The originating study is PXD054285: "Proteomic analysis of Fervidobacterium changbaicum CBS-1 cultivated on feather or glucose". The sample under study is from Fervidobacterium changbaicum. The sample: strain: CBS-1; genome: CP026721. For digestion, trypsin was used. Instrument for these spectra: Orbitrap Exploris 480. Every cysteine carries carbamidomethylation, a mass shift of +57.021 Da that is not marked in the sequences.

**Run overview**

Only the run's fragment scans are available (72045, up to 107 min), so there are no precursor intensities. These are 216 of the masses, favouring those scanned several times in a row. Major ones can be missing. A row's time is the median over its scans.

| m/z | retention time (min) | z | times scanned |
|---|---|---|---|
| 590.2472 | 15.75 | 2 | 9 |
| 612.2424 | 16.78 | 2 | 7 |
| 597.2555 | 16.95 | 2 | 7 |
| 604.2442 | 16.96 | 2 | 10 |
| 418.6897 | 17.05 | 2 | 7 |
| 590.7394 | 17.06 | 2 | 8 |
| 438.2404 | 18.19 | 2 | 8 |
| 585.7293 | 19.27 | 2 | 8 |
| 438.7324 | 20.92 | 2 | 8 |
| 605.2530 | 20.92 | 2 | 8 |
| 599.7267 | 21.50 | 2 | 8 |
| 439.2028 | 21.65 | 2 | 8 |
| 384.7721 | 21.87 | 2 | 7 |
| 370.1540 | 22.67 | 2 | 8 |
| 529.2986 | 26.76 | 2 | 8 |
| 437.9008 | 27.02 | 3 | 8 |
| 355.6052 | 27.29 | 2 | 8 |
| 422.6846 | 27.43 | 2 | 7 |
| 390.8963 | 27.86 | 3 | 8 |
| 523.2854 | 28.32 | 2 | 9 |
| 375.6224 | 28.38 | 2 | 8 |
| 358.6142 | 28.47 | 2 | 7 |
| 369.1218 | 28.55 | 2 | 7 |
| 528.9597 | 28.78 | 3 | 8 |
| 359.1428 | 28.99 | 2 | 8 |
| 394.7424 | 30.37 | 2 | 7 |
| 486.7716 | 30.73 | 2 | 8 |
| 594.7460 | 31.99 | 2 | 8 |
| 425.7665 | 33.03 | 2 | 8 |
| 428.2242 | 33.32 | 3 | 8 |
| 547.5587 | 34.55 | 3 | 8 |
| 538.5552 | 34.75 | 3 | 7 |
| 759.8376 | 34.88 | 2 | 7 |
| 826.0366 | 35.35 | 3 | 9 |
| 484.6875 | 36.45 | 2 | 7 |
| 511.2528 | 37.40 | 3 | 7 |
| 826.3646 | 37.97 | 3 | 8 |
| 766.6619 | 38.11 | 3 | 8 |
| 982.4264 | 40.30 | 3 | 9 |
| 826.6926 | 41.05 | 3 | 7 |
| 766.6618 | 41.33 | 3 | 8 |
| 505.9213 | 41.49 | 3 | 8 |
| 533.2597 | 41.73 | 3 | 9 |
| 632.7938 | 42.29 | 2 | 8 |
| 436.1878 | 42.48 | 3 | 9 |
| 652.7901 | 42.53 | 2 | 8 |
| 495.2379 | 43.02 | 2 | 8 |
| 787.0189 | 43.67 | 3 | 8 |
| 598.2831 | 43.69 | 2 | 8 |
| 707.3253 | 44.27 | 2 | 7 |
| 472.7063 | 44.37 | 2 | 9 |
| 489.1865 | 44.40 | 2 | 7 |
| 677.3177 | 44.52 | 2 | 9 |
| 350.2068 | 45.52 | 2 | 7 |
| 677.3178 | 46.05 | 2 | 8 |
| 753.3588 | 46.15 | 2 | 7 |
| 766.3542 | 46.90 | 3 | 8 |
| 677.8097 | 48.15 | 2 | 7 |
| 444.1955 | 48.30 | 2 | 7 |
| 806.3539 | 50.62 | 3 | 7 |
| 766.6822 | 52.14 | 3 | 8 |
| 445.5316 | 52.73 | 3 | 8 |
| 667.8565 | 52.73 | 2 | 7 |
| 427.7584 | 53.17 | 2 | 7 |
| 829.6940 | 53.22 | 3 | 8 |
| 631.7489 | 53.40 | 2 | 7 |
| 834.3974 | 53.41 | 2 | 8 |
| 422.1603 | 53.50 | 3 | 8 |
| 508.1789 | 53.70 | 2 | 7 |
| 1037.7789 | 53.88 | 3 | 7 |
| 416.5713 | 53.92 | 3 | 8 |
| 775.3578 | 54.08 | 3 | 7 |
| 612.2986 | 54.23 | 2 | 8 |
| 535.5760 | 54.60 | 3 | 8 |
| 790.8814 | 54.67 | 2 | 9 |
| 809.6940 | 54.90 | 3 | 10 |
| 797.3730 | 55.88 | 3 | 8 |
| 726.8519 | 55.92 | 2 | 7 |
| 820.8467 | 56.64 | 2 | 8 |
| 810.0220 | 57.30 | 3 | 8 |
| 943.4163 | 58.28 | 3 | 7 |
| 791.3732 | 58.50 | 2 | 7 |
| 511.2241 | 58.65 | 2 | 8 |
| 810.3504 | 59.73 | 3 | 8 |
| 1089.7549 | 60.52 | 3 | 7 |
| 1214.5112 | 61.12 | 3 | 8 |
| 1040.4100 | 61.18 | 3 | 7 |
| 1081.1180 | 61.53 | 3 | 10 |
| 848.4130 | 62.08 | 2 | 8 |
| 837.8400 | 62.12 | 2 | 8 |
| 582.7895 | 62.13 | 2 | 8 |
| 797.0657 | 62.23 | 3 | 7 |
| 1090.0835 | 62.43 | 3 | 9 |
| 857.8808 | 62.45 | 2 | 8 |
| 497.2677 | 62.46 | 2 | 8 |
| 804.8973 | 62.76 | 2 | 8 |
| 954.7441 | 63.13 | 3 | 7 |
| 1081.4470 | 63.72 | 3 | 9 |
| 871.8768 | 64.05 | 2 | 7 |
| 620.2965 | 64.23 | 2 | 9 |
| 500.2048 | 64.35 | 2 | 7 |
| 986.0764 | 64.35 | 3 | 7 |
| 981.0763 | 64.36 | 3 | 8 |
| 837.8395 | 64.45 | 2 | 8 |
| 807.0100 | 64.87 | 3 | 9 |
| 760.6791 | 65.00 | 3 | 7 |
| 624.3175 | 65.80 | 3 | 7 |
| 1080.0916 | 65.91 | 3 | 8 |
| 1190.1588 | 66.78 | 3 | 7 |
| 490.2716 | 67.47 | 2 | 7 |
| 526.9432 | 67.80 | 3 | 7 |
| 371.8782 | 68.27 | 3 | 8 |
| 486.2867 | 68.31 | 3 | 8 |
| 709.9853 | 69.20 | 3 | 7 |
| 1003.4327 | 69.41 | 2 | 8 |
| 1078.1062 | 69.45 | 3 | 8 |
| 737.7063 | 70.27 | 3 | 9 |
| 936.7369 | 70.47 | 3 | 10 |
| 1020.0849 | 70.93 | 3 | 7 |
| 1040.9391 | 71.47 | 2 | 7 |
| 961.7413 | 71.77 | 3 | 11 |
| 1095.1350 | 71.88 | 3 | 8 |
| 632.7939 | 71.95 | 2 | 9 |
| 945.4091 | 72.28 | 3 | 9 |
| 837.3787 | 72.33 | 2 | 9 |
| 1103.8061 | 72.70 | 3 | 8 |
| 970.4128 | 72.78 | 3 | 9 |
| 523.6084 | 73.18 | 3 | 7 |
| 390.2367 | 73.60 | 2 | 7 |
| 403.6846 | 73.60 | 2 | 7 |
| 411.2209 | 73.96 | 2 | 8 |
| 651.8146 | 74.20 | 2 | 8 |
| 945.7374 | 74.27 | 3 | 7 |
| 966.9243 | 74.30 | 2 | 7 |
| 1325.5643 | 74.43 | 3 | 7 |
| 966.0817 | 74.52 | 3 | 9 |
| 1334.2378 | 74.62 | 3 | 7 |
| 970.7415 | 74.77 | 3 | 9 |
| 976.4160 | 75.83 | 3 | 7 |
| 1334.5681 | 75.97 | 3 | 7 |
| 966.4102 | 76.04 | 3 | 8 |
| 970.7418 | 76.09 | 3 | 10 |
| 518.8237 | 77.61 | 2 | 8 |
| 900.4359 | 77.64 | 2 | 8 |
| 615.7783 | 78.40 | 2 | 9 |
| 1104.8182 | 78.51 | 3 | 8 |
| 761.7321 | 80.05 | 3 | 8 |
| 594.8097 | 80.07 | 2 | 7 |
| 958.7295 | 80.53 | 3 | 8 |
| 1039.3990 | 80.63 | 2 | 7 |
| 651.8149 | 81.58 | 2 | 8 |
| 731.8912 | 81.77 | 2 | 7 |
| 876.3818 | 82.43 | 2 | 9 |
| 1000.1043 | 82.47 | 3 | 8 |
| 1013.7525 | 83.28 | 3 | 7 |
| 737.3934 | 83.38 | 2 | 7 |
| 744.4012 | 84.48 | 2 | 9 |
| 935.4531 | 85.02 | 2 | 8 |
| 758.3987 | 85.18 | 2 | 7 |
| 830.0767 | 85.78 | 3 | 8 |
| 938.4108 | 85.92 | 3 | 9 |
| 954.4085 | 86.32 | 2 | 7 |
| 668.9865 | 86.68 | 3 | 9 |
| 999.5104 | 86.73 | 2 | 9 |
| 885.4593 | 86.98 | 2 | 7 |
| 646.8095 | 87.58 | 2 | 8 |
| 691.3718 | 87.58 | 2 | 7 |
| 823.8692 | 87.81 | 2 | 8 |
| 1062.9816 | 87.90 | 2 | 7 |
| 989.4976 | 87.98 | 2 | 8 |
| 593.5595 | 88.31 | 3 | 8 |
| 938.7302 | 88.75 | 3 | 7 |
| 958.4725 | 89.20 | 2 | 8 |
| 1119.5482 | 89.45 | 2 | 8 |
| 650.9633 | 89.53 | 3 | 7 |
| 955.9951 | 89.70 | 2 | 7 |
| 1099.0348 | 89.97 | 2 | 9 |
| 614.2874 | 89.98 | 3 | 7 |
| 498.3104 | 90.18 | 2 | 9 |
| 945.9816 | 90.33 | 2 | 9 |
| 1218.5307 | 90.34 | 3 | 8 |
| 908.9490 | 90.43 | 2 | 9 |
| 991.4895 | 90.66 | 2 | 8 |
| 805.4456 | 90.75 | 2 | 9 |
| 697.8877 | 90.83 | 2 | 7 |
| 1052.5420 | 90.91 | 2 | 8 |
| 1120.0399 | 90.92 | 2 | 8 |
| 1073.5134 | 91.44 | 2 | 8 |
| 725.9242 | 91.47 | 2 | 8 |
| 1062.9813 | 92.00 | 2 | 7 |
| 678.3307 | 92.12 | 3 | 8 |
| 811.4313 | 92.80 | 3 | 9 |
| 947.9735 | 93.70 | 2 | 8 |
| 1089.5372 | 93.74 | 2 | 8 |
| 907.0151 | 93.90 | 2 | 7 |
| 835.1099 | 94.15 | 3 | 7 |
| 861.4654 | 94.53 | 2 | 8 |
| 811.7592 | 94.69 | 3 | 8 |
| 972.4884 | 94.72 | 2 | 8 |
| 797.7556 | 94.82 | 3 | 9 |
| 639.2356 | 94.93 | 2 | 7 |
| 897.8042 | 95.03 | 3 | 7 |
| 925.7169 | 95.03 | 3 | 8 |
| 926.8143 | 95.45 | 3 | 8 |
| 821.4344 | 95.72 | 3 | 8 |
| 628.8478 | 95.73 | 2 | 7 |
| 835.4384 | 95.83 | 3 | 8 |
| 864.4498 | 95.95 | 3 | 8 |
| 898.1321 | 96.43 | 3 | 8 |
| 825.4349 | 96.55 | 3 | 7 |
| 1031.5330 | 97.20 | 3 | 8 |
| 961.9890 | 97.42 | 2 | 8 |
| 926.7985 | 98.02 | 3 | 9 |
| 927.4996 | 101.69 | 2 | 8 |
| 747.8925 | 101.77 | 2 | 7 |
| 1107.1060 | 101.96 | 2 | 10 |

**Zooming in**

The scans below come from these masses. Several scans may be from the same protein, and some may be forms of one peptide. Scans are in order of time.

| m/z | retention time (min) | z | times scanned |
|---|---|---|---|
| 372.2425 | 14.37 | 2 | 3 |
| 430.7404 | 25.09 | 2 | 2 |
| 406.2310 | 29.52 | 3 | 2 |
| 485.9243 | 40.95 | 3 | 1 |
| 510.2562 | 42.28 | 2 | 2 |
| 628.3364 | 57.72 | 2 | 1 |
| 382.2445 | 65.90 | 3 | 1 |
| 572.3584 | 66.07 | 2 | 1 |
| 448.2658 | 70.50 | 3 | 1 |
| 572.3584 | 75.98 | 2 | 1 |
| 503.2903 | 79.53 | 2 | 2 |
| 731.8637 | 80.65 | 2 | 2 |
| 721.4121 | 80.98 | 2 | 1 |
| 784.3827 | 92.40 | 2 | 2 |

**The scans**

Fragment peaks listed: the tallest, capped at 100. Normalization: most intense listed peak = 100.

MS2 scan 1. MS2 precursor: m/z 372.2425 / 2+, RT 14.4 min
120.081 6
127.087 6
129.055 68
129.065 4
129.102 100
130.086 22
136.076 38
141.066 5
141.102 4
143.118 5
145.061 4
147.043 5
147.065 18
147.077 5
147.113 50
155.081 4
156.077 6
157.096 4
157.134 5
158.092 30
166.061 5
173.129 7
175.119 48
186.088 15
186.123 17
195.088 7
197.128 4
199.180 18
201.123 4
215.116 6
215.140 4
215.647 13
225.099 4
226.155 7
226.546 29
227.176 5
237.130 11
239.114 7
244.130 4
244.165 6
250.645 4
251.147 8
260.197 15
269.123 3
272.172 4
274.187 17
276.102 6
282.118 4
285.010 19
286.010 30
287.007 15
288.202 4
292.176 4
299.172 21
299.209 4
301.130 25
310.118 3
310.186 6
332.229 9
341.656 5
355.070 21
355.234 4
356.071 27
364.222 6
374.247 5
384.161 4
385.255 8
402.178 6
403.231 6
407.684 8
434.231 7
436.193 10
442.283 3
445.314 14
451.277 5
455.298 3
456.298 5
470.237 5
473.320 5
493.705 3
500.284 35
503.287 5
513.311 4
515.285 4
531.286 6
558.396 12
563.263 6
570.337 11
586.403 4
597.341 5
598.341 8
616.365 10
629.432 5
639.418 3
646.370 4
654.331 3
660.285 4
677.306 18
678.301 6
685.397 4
ID: NALIGKK
Chance of being right: 0.60
Alternatives: NALLGKK (0.35)
Leucine and isoleucine cannot be told apart here.
Source protein: Probable GTP-binding protein EngB (engB, A0ABX5QUV4)
Peak assignments (best match): y1-H2O at 129.102, y1 at 147.113, a2 at 158.092, y1-NH3 at 130.086, b3 at 299.172, b2 at 186.088, y4 at 445.314, y5 at 558.396, y3 at 332.229, y6 at 629.432

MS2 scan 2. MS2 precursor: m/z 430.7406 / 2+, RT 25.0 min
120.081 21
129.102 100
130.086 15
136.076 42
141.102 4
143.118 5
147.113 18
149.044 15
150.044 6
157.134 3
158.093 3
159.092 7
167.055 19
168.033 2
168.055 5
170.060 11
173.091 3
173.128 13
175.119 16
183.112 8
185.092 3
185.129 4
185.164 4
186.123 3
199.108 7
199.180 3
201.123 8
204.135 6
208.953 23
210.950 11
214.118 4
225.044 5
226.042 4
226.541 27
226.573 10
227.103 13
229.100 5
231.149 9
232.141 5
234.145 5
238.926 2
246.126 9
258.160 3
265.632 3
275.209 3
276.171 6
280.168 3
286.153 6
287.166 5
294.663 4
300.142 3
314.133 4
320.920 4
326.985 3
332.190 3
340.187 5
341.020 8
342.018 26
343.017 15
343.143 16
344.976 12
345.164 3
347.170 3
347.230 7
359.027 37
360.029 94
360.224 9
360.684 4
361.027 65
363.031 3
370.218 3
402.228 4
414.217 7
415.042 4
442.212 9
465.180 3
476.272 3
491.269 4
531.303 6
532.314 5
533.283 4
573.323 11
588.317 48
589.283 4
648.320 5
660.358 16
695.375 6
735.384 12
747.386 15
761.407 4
ID: LSSPELSK
Chance of being right: 0.90
Source protein: Probable GTP-binding protein EngB (engB, A0ABX5QUV4)
Peak assignments: y1-H2O at 129.102, y1 at 147.113, y6 at 660.358, y7 at 747.386, y1-NH3 at 130.086, a2 at 173.128, y5 at 573.323, b2-H2O at 183.112, b2 at 201.123, y3 at 347.230, y2 at 234.145, y5(2+) at 287.166, y4 at 476.272

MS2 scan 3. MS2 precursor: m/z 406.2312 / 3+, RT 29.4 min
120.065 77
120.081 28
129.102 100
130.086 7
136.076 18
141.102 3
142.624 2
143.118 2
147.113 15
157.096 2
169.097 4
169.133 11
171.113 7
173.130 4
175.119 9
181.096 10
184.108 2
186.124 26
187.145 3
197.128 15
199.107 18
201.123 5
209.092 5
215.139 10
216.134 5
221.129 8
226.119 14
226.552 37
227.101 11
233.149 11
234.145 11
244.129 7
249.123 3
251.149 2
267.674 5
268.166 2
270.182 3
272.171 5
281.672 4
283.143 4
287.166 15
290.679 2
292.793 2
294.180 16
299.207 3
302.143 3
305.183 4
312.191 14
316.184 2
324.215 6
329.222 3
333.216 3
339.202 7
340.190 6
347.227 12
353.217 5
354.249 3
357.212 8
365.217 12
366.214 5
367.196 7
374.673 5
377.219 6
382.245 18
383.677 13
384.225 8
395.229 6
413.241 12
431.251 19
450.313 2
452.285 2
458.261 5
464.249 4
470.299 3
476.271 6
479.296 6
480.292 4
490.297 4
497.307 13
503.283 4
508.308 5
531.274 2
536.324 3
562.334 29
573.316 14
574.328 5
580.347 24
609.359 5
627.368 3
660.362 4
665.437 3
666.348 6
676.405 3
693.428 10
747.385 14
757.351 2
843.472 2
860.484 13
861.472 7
Against scan 2, this peptide measures about 356.21 Da heavier. The peaks in common include that scan's y1, y2, y3, y4, y5, y5(2+), y6 and y7.
ID: IDKLSSPELSK
Chance of being right: 0.99
Source protein: Probable GTP-binding protein EngB (engB, A0ABX5QUV4)
Peak assignments: y1-H2O at 129.102, y1 at 147.113, y5(2+) at 287.166, y7 at 747.385, y5 at 573.316, y8 at 860.484, y3 at 347.227, y2 at 234.145, b3 at 357.212, y1-NH3 at 130.086, b3-H2O at 339.202, y4 at 476.271, b3-NH3 at 340.190, a2 at 201.123, y2-H2O at 216.134, y4-H2O at 458.261, y6 at 660.362, b4 at 470.299, a3 at 329.222, b4-H2O at 452.285

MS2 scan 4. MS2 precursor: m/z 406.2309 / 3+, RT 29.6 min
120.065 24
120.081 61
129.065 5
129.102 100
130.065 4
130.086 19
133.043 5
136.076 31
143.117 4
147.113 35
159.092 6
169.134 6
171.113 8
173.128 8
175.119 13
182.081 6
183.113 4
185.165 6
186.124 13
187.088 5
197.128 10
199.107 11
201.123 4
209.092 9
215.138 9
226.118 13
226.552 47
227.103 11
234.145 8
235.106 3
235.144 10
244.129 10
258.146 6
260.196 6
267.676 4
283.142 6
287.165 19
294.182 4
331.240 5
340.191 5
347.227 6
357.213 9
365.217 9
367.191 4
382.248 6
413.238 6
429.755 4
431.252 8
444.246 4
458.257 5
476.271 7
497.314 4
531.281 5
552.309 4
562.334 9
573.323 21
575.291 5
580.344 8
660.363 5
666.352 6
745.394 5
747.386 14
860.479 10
The same precursor as scan 3 and at about the same time. Shared peaks include scan 3's y2, y3, y4, y5, y5(2+), y6, y7 and y8.
ID: IDKLSSPELSK
Chance of being right: 0.99
Source protein: Probable GTP-binding protein EngB (engB, A0ABX5QUV4)
Peak assignments: y1-H2O at 129.102, y1 at 147.113, y5 at 573.323, y1-NH3 at 130.086, y5(2+) at 287.165, y7 at 747.386, y8 at 860.479, b3 at 357.213, y2 at 234.145, y4 at 476.271, y3 at 347.227, y4-H2O at 458.257, b3-NH3 at 340.191, y6 at 660.363, a2 at 201.123, internal DKLS at 444.246

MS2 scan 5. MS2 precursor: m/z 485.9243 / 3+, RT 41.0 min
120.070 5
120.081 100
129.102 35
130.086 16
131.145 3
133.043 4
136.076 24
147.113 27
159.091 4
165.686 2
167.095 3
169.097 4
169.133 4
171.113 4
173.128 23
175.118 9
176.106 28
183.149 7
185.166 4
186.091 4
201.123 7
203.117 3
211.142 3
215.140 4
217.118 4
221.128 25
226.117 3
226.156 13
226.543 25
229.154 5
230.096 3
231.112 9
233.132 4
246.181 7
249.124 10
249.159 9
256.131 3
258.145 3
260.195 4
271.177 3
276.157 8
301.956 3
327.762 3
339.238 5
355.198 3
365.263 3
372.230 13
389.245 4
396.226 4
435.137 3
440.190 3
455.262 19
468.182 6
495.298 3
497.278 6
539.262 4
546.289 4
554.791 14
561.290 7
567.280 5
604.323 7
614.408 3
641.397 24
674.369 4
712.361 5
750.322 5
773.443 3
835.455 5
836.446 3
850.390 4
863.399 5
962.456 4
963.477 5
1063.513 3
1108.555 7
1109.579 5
ID: FTVDGTGHPANLVK
Chance of being right: 0.90
Source protein: Thiamine thiazole synthase (thi4, A0AAE5XCJ1)
Peak assignments: imm F at 120.081, y1-H2O at 129.102, y1 at 147.113, a2 at 221.128, y6 at 641.397, y1-NH3 at 130.086, y11(2+) at 554.791, b2 at 249.124, b2-H2O at 231.112, y12(2+) at 604.323, y2 at 246.181, y10(2+) at 497.278, y2-NH3 at 229.154, internal PANL at 396.226

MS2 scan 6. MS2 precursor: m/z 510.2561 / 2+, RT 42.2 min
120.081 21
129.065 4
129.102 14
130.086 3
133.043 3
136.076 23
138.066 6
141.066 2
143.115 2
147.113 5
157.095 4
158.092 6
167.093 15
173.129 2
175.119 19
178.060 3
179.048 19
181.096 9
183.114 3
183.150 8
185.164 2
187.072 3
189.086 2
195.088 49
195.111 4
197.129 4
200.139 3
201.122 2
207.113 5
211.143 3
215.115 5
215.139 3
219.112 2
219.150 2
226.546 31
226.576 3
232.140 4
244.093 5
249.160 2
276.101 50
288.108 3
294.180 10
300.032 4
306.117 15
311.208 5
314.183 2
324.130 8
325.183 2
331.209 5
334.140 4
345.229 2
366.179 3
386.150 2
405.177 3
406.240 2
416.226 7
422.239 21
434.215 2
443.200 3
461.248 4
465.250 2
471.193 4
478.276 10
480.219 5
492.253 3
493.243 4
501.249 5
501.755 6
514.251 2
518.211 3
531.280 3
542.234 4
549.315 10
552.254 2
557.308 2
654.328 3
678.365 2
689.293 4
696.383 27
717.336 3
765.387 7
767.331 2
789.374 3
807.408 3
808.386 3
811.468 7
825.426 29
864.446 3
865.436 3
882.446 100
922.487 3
ID: HGEFAFVGR
Chance of being right: 0.99
Source protein: Probable GTP-binding protein EngB (engB, A0ABX5QUV4)
Peak assignments: y8 at 882.446, b2 at 195.088, y7 at 825.426, y6 at 696.383, imm F at 120.081, y1 at 175.119, b3-H2O at 306.117, a2 at 167.093, internal VG-CO at 129.102, y5 at 549.315, y4 at 478.276, b3 at 324.130, y1-NH3 at 158.092, prec-H2O(2+) 13C at 501.755, prec-H2O(2+) at 501.249, y2-NH3 at 215.115, y3 at 331.209, b5 at 542.234, b4 at 471.193, internal VG at 157.095, internal GEF at 334.140, y2 at 232.140, y4-NH3 at 461.248, internal GEFA at 405.177, a4 at 443.200, internal FAF at 366.179, y7-H2O at 807.408, internal GE at 187.072, internal FAFV at 465.250, y3-NH3 at 314.183, internal FA at 219.112

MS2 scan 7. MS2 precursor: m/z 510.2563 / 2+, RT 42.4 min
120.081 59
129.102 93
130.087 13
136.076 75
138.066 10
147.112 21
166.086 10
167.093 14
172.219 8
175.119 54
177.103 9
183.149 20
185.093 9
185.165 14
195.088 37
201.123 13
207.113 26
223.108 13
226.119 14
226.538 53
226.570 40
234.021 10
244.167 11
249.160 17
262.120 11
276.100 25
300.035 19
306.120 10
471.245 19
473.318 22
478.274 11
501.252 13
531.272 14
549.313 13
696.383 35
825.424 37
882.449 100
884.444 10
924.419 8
Same precursor as scan 6 and at about the same time. The peaks in common include that scan's b2, y1, y4, y5, y6, y7 and y8.
ID: HGEFAFVGR
Chance of being right: 0.99
Source protein: Probable GTP-binding protein EngB (engB, A0ABX5QUV4)
Peak assignments: y8 at 882.449, imm F at 120.081, y1 at 175.119, y7 at 825.424, b2 at 195.088, y6 at 696.383, a2 at 167.093, prec-H2O(2+) at 501.252, y5 at 549.313, y4 at 478.274, b3-H2O at 306.120

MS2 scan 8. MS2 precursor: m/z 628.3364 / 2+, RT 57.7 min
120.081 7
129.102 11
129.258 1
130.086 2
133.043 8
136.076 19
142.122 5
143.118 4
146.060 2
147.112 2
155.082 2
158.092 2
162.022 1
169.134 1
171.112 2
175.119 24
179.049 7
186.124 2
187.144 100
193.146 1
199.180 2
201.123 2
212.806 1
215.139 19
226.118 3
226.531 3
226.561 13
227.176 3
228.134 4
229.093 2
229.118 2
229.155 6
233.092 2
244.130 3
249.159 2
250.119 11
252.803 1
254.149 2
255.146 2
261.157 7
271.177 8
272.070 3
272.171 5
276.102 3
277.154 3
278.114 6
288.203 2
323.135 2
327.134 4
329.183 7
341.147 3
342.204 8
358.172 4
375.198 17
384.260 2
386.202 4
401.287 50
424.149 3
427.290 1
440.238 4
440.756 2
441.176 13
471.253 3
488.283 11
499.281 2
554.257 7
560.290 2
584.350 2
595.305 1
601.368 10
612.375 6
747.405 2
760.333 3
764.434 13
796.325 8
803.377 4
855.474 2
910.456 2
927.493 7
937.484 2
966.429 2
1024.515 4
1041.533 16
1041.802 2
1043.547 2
ID: TINYYLINNK
Chance of being right: 0.99
Source protein: Probable GTP-binding protein EngB (engB, A0ABX5QUV4)
Peak assignments: a2 at 187.144, imm Y at 136.076, b2 at 215.139, y3 at 375.198, y8 at 1041.533, y6 at 764.434, internal NYY at 441.176, y1-H2O at 129.102, internal NY-CO at 250.119, y4 at 488.283, y5 at 601.368, y2 at 261.157, y7 at 927.493, b3 at 329.183, internal NY at 278.114, internal IN at 228.134, y3-NH3 at 358.172, internal YY at 327.134, y8-NH3 at 1024.515, y4-NH3 at 471.253, internal YL at 277.154, internal LI at 227.176, y2-NH3 at 244.130, internal YL-CO at 249.159, y1 at 147.112, internal NN at 229.093, internal LI-CO at 199.180, y5-NH3 at 584.350, y1-NH3 at 130.086, y7-NH3 at 910.456, y6-NH3 at 747.405

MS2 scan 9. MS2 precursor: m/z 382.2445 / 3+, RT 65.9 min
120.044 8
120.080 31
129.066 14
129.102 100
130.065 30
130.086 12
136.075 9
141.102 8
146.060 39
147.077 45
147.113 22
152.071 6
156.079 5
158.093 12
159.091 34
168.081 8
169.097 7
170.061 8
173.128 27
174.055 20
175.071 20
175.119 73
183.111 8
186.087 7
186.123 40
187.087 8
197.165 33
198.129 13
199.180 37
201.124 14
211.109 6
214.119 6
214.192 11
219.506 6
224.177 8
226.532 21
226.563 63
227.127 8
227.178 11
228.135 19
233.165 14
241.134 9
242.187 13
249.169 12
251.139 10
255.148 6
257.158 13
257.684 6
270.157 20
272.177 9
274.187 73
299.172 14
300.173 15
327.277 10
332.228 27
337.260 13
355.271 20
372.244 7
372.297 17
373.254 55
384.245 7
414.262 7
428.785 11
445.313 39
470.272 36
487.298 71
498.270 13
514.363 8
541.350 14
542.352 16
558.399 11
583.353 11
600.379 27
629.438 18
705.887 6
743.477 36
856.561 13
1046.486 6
ID: SSLLNALIGKK selected as M+1
Chance of being right: 0.60
Alternatives: SSLLNALLGKK selected as M+1 (0.30)
Leucine and isoleucine cannot be told apart here.
Source protein: Probable GTP-binding protein EngB (engB, A0ABX5QUV4)
Peak assignments (best match): y1-H2O at 129.102, a2 at 147.077, y4 at 445.313, y7 at 743.477, y3 at 332.228, y1 at 147.113, b2 at 175.071, y6 at 629.438, y8 at 856.561, y1-NH3 at 130.086, y8(2+) at 428.785, y5 at 558.399, y7(2+) at 372.244

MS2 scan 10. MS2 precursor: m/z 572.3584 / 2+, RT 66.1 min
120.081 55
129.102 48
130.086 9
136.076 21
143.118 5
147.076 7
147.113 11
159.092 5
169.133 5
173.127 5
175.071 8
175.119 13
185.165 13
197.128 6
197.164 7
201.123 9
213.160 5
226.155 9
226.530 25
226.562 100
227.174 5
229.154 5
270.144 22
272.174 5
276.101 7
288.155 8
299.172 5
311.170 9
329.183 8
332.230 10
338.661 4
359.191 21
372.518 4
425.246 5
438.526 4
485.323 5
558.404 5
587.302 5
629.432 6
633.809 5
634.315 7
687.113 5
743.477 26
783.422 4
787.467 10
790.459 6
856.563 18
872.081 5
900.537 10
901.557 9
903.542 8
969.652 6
ID: SSLLNALIGKK
Chance of being right: 0.80
Alternatives: SSLLNALLGKK (0.20)
Leucine and isoleucine cannot be told apart here.
Source protein: Probable GTP-binding protein EngB (engB, A0ABX5QUV4)
Peak assignments (best match): y1-H2O at 129.102, y7 at 743.477, b3-H2O at 270.144, y8 at 856.563, y1 at 147.113, y3 at 332.230, y1-NH3 at 130.086, b2 at 175.071, b3 at 288.155, a2 at 147.076, y6 at 629.432, y9 at 969.652, y5 at 558.404, y9(2+) at 485.323, internal LNA at 299.172

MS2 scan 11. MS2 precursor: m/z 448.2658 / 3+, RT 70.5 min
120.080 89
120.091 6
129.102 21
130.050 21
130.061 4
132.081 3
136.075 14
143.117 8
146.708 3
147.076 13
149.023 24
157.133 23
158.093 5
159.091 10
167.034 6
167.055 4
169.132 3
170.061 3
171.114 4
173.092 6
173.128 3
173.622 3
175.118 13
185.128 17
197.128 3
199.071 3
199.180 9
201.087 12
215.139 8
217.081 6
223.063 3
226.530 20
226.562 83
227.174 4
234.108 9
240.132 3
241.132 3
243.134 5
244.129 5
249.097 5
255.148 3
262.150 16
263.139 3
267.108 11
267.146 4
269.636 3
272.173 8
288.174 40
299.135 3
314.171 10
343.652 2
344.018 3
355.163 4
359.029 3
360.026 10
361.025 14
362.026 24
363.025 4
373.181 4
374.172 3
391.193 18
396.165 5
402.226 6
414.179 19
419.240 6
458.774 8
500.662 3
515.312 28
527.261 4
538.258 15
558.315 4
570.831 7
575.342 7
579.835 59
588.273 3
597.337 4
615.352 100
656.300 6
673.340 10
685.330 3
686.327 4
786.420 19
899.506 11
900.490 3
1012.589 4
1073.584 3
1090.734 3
ID: IAELIIDRFPR
Chance of being right: 0.99
Source protein: Endonuclease III (nth, A0AAE6CEG7)
Peak assignments: y10(2+) at 615.352, imm F at 120.080, y9(2+) at 579.835, y4(2+) at 288.174, y8(2+) at 515.312, a2 at 157.133, y6-NH3 at 786.420, b2 at 185.128, y1 at 175.118, internal AE at 201.087, y7-NH3 at 899.506, y5-NH3 at 673.340, b3 at 314.171, internal LI-CO at 199.180, y7(2+) at 458.774, internal EL-CO at 215.139, y2 at 272.173, y9-H2O(2+) at 570.831, y4 at 575.342, internal AE-CO at 173.092, y3 at 419.240, y6(2+) at 402.226, internal EL at 243.134, y1-NH3 at 158.093, y4-NH3 at 558.315, y8-NH3 at 1012.589, internal LI at 227.174, y2-NH3 at 255.148

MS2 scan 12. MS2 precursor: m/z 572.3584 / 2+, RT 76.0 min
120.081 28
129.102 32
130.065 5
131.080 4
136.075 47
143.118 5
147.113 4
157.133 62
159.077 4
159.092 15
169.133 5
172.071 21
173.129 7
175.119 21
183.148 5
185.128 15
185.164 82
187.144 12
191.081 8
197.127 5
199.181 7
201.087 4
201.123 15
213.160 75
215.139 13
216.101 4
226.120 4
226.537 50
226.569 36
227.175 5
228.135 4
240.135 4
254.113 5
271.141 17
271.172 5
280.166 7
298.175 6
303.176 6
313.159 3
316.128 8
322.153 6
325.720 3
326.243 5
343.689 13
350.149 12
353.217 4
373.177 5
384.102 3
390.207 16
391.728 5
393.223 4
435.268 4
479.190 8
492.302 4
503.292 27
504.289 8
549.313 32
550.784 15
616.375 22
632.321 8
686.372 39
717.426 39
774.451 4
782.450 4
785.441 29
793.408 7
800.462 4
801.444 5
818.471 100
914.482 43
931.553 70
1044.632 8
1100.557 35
ID: VLITTILSQR
Chance of being right: 0.99
Source protein: Endonuclease III (nth, A0AAE6CEG7)
Peak assignments: y7 at 818.471, a2 at 185.164, b2 at 213.160, y8 at 931.553, y6 at 717.426, y4 at 503.292, y5 at 616.375, y1 at 175.119, y3 at 390.207, y9 at 1044.632, y2 at 303.176, b3 at 326.243, y3-NH3 at 373.177, y7-NH3 at 801.444, y7-H2O at 800.462
Likely co-fragmented peptide: ALNGVYWEVHGGFLR, 3+, precursor 573.30. Ions: b2 at 185.128, y3 at 435.268, y5 at 549.313, y6 at 686.372, y7 at 785.441, y8 at 914.482, y9 at 1100.557

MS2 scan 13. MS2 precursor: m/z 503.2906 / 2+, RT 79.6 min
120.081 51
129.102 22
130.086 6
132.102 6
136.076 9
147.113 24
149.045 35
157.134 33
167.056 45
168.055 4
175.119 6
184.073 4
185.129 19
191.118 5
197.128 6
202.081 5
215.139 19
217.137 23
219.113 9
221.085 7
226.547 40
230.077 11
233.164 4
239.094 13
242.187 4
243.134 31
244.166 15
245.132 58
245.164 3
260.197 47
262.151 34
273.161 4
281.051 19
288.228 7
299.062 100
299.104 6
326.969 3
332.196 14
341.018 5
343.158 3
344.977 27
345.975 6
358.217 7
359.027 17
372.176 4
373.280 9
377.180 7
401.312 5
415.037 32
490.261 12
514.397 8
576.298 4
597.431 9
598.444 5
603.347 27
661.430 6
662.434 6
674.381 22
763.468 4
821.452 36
ID: ALFALIDSR
Chance of being right: 0.99
Source protein: Probable GTP-binding protein EngB (engB, A0ABX5QUV4)
Peak assignments: imm F at 120.081, y7 at 821.452, y2 at 262.151, a2 at 157.134, y5 at 603.347, y6 at 674.381, b2 at 185.129, b3 at 332.196, y4 at 490.261, y3 at 377.180, y1 at 175.119

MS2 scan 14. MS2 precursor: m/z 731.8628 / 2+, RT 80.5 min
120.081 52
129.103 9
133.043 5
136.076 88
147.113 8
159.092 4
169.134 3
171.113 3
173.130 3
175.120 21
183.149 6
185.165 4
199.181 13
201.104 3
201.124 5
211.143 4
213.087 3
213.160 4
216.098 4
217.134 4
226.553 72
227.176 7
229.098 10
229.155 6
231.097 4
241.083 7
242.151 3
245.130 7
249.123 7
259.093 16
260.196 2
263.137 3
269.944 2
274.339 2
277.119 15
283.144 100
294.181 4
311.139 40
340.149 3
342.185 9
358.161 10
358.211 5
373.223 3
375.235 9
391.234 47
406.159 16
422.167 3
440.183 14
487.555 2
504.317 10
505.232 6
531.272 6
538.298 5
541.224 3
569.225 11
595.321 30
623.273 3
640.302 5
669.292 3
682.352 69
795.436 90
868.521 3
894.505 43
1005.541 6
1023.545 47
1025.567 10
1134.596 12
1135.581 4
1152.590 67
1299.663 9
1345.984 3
ID: YFEEVLSGYSIR
Chance of being right: 0.99
Source protein: Probable GTP-binding protein EngB (engB, A0ABX5QUV4)
Peak assignments: a2 at 283.144, y7 at 795.436, imm Y at 136.076, y6 at 682.352, y10 at 1152.590, imm F at 120.081, y9 at 1023.545, y8 at 894.505, b2 at 311.139, y5 at 595.321, y1 at 175.120, internal EE at 259.093, internal FEE at 406.159, internal FE at 277.119, b3 at 440.183, b4 at 569.225, internal EEV at 358.161, y3 at 375.235, y11 at 1299.663, internal FE-CO at 249.123, internal EE-H2O at 241.083, y9-H2O at 1005.541, internal FEEV at 505.232, internal LS at 201.124, y4 at 538.298, y3-NH3 at 358.211, internal VL at 213.160, internal EE-CO at 231.097, internal VL-CO at 185.165, internal EEV-H2O at 340.149, internal LS-CO at 173.130, b3-H2O at 422.167

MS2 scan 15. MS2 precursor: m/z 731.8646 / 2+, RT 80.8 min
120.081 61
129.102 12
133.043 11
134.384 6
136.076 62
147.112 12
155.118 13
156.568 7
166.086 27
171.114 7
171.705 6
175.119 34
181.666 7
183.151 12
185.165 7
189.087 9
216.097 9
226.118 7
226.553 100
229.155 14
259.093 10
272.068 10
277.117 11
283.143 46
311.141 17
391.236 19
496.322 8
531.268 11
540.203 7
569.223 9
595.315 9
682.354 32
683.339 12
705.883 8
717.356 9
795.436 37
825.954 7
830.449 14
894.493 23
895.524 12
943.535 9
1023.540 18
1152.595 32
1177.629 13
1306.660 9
Same precursor as scan 14 and at about the same time. Recurring here: scan 14's b4, y1, y5, y6, y7, y8, y9 and y10.
ID: YFEEVLSGYSIR
Chance of being right: 0.99
Source protein: Probable GTP-binding protein EngB (engB, A0ABX5QUV4)
Peak assignments: imm Y at 136.076, imm F at 120.081, a2 at 283.143, y7 at 795.436, y1 at 175.119, y6 at 682.354, y10 at 1152.595, y8 at 894.493, y9 at 1023.540, b2 at 311.141, internal FE at 277.117, internal EE at 259.093, y5 at 595.315, b4 at 569.223

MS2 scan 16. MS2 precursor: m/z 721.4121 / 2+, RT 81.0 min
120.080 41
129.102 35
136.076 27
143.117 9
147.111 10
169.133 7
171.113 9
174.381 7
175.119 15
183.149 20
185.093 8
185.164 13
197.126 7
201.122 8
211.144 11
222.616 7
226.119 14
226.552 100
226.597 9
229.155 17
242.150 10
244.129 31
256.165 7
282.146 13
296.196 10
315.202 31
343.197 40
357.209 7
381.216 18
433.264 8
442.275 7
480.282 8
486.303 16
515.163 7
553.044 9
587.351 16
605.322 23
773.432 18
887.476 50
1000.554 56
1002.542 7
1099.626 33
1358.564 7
ID: VSGVVINWTPTLR
Chance of being right: 0.99
Source protein: Thiamine thiazole synthase (thi4, A0AAE5XCJ1)
Peak assignments: y8 at 1000.554, y7 at 887.476, b4 at 343.197, y9 at 1099.626, a4 at 315.202, b3 at 244.129, y6 at 773.432, y4 at 486.303, y5 at 587.351, y1 at 175.119, b3-H2O at 226.119, internal GVV at 256.165

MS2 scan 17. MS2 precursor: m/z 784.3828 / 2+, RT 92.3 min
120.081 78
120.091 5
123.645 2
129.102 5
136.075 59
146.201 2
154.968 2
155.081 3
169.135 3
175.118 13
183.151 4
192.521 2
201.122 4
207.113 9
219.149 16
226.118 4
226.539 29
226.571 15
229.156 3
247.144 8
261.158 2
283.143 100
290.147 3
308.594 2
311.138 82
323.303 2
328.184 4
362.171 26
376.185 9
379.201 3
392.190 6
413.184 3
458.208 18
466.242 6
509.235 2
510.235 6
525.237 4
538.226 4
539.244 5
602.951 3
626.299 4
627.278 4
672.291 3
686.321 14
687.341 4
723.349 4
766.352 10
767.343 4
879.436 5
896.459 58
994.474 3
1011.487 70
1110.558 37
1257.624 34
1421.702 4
ID: FYFVDLPGYGYAR
Chance of being right: 0.99
Source protein: Probable GTP-binding protein EngB (engB, A0ABX5QUV4)
Peak assignments: a2 at 283.143, b2 at 311.138, imm F at 120.081, y9 at 1011.487, imm Y at 136.075, y8 at 896.459, y10 at 1110.558, y11 at 1257.624, internal FVD at 362.171, b3 at 458.208, internal FV-CO at 219.149, y6 at 686.321, y1 at 175.118, y7-NH3 at 766.352, internal FV at 247.144, y7(2+) at 392.190, y4 at 466.242, y8-NH3 at 879.436, internal PGYGY at 538.226, internal VDL at 328.184, y9-NH3 at 994.474, internal PG at 155.081, b5 at 672.291

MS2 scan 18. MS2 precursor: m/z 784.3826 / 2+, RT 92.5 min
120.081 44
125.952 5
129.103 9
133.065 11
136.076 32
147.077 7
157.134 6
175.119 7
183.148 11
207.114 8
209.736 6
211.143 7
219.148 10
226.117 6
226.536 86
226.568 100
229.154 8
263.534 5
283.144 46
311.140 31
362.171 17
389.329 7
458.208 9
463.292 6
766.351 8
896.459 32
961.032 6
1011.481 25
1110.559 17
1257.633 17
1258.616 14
Same precursor as scan 17 and at about the same time. Shared peaks include scan 17's b2, b3, y1, y8, y9, y10 and y11.
ID: FYFVDLPGYGYAR
Chance of being right: 0.90
Source protein: Probable GTP-binding protein EngB (engB, A0ABX5QUV4)
Peak assignments: a2 at 283.144, imm F at 120.081, imm Y at 136.076, y8 at 896.459, b2 at 311.140, y9 at 1011.481, y10 at 1110.559, y11 at 1257.633, internal FVD at 362.171, internal LP-CO at 183.148, b3 at 458.208, y7-NH3 at 766.351, internal LP at 211.143, y1 at 175.119

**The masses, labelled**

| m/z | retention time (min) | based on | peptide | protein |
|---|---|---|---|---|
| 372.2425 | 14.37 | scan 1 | NALIGKK (I or L uncertain) | engB |
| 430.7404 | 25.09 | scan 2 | LSSPELSK | engB |
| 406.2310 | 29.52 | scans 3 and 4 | IDKLSSPELSK | engB |
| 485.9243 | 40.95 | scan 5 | FTVDGTGHPANLVK | thi4 |
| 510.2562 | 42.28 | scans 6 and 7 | HGEFAFVGR | engB |
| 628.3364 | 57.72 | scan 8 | TINYYLINNK | engB |
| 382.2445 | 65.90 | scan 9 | SSLLNALIGKK selected as M+1 (I or L uncertain) | engB |
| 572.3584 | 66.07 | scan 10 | SSLLNALIGKK (I or L uncertain) | engB |
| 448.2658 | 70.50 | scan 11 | IAELIIDRFPR | nth |
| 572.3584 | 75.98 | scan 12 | VLITTILSQR | nth |
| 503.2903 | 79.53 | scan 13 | ALFALIDSR | engB |
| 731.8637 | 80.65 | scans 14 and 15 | YFEEVLSGYSIR | engB |
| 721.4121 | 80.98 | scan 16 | VSGVVINWTPTLR | thi4 |
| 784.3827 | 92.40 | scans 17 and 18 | FYFVDLPGYGYAR | engB |

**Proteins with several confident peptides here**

- Scans 1, 2, 3, 4, 6, 7, 8, 9, 10, 13, 14, 15, 17 and 18: 9 peptides of Probable GTP-binding protein EngB (engB, A0ABX5QUV4). These scans cover residues 24-32, 38-48, 61-83, 109-117, 145-155 and 159-170 of its 197 residues.
- Scans 5 and 16: 2 peptides of Thiamine thiazole synthase (thi4, A0AAE5XCJ1). These scans cover residues 135-147 and 161-174 of its 272 residues.
- Scans 11 and 12: 2 peptides of Endonuclease III (nth, A0AAE6CEG7). These scans cover residues 19-29 and 39-48 of its 218 residues.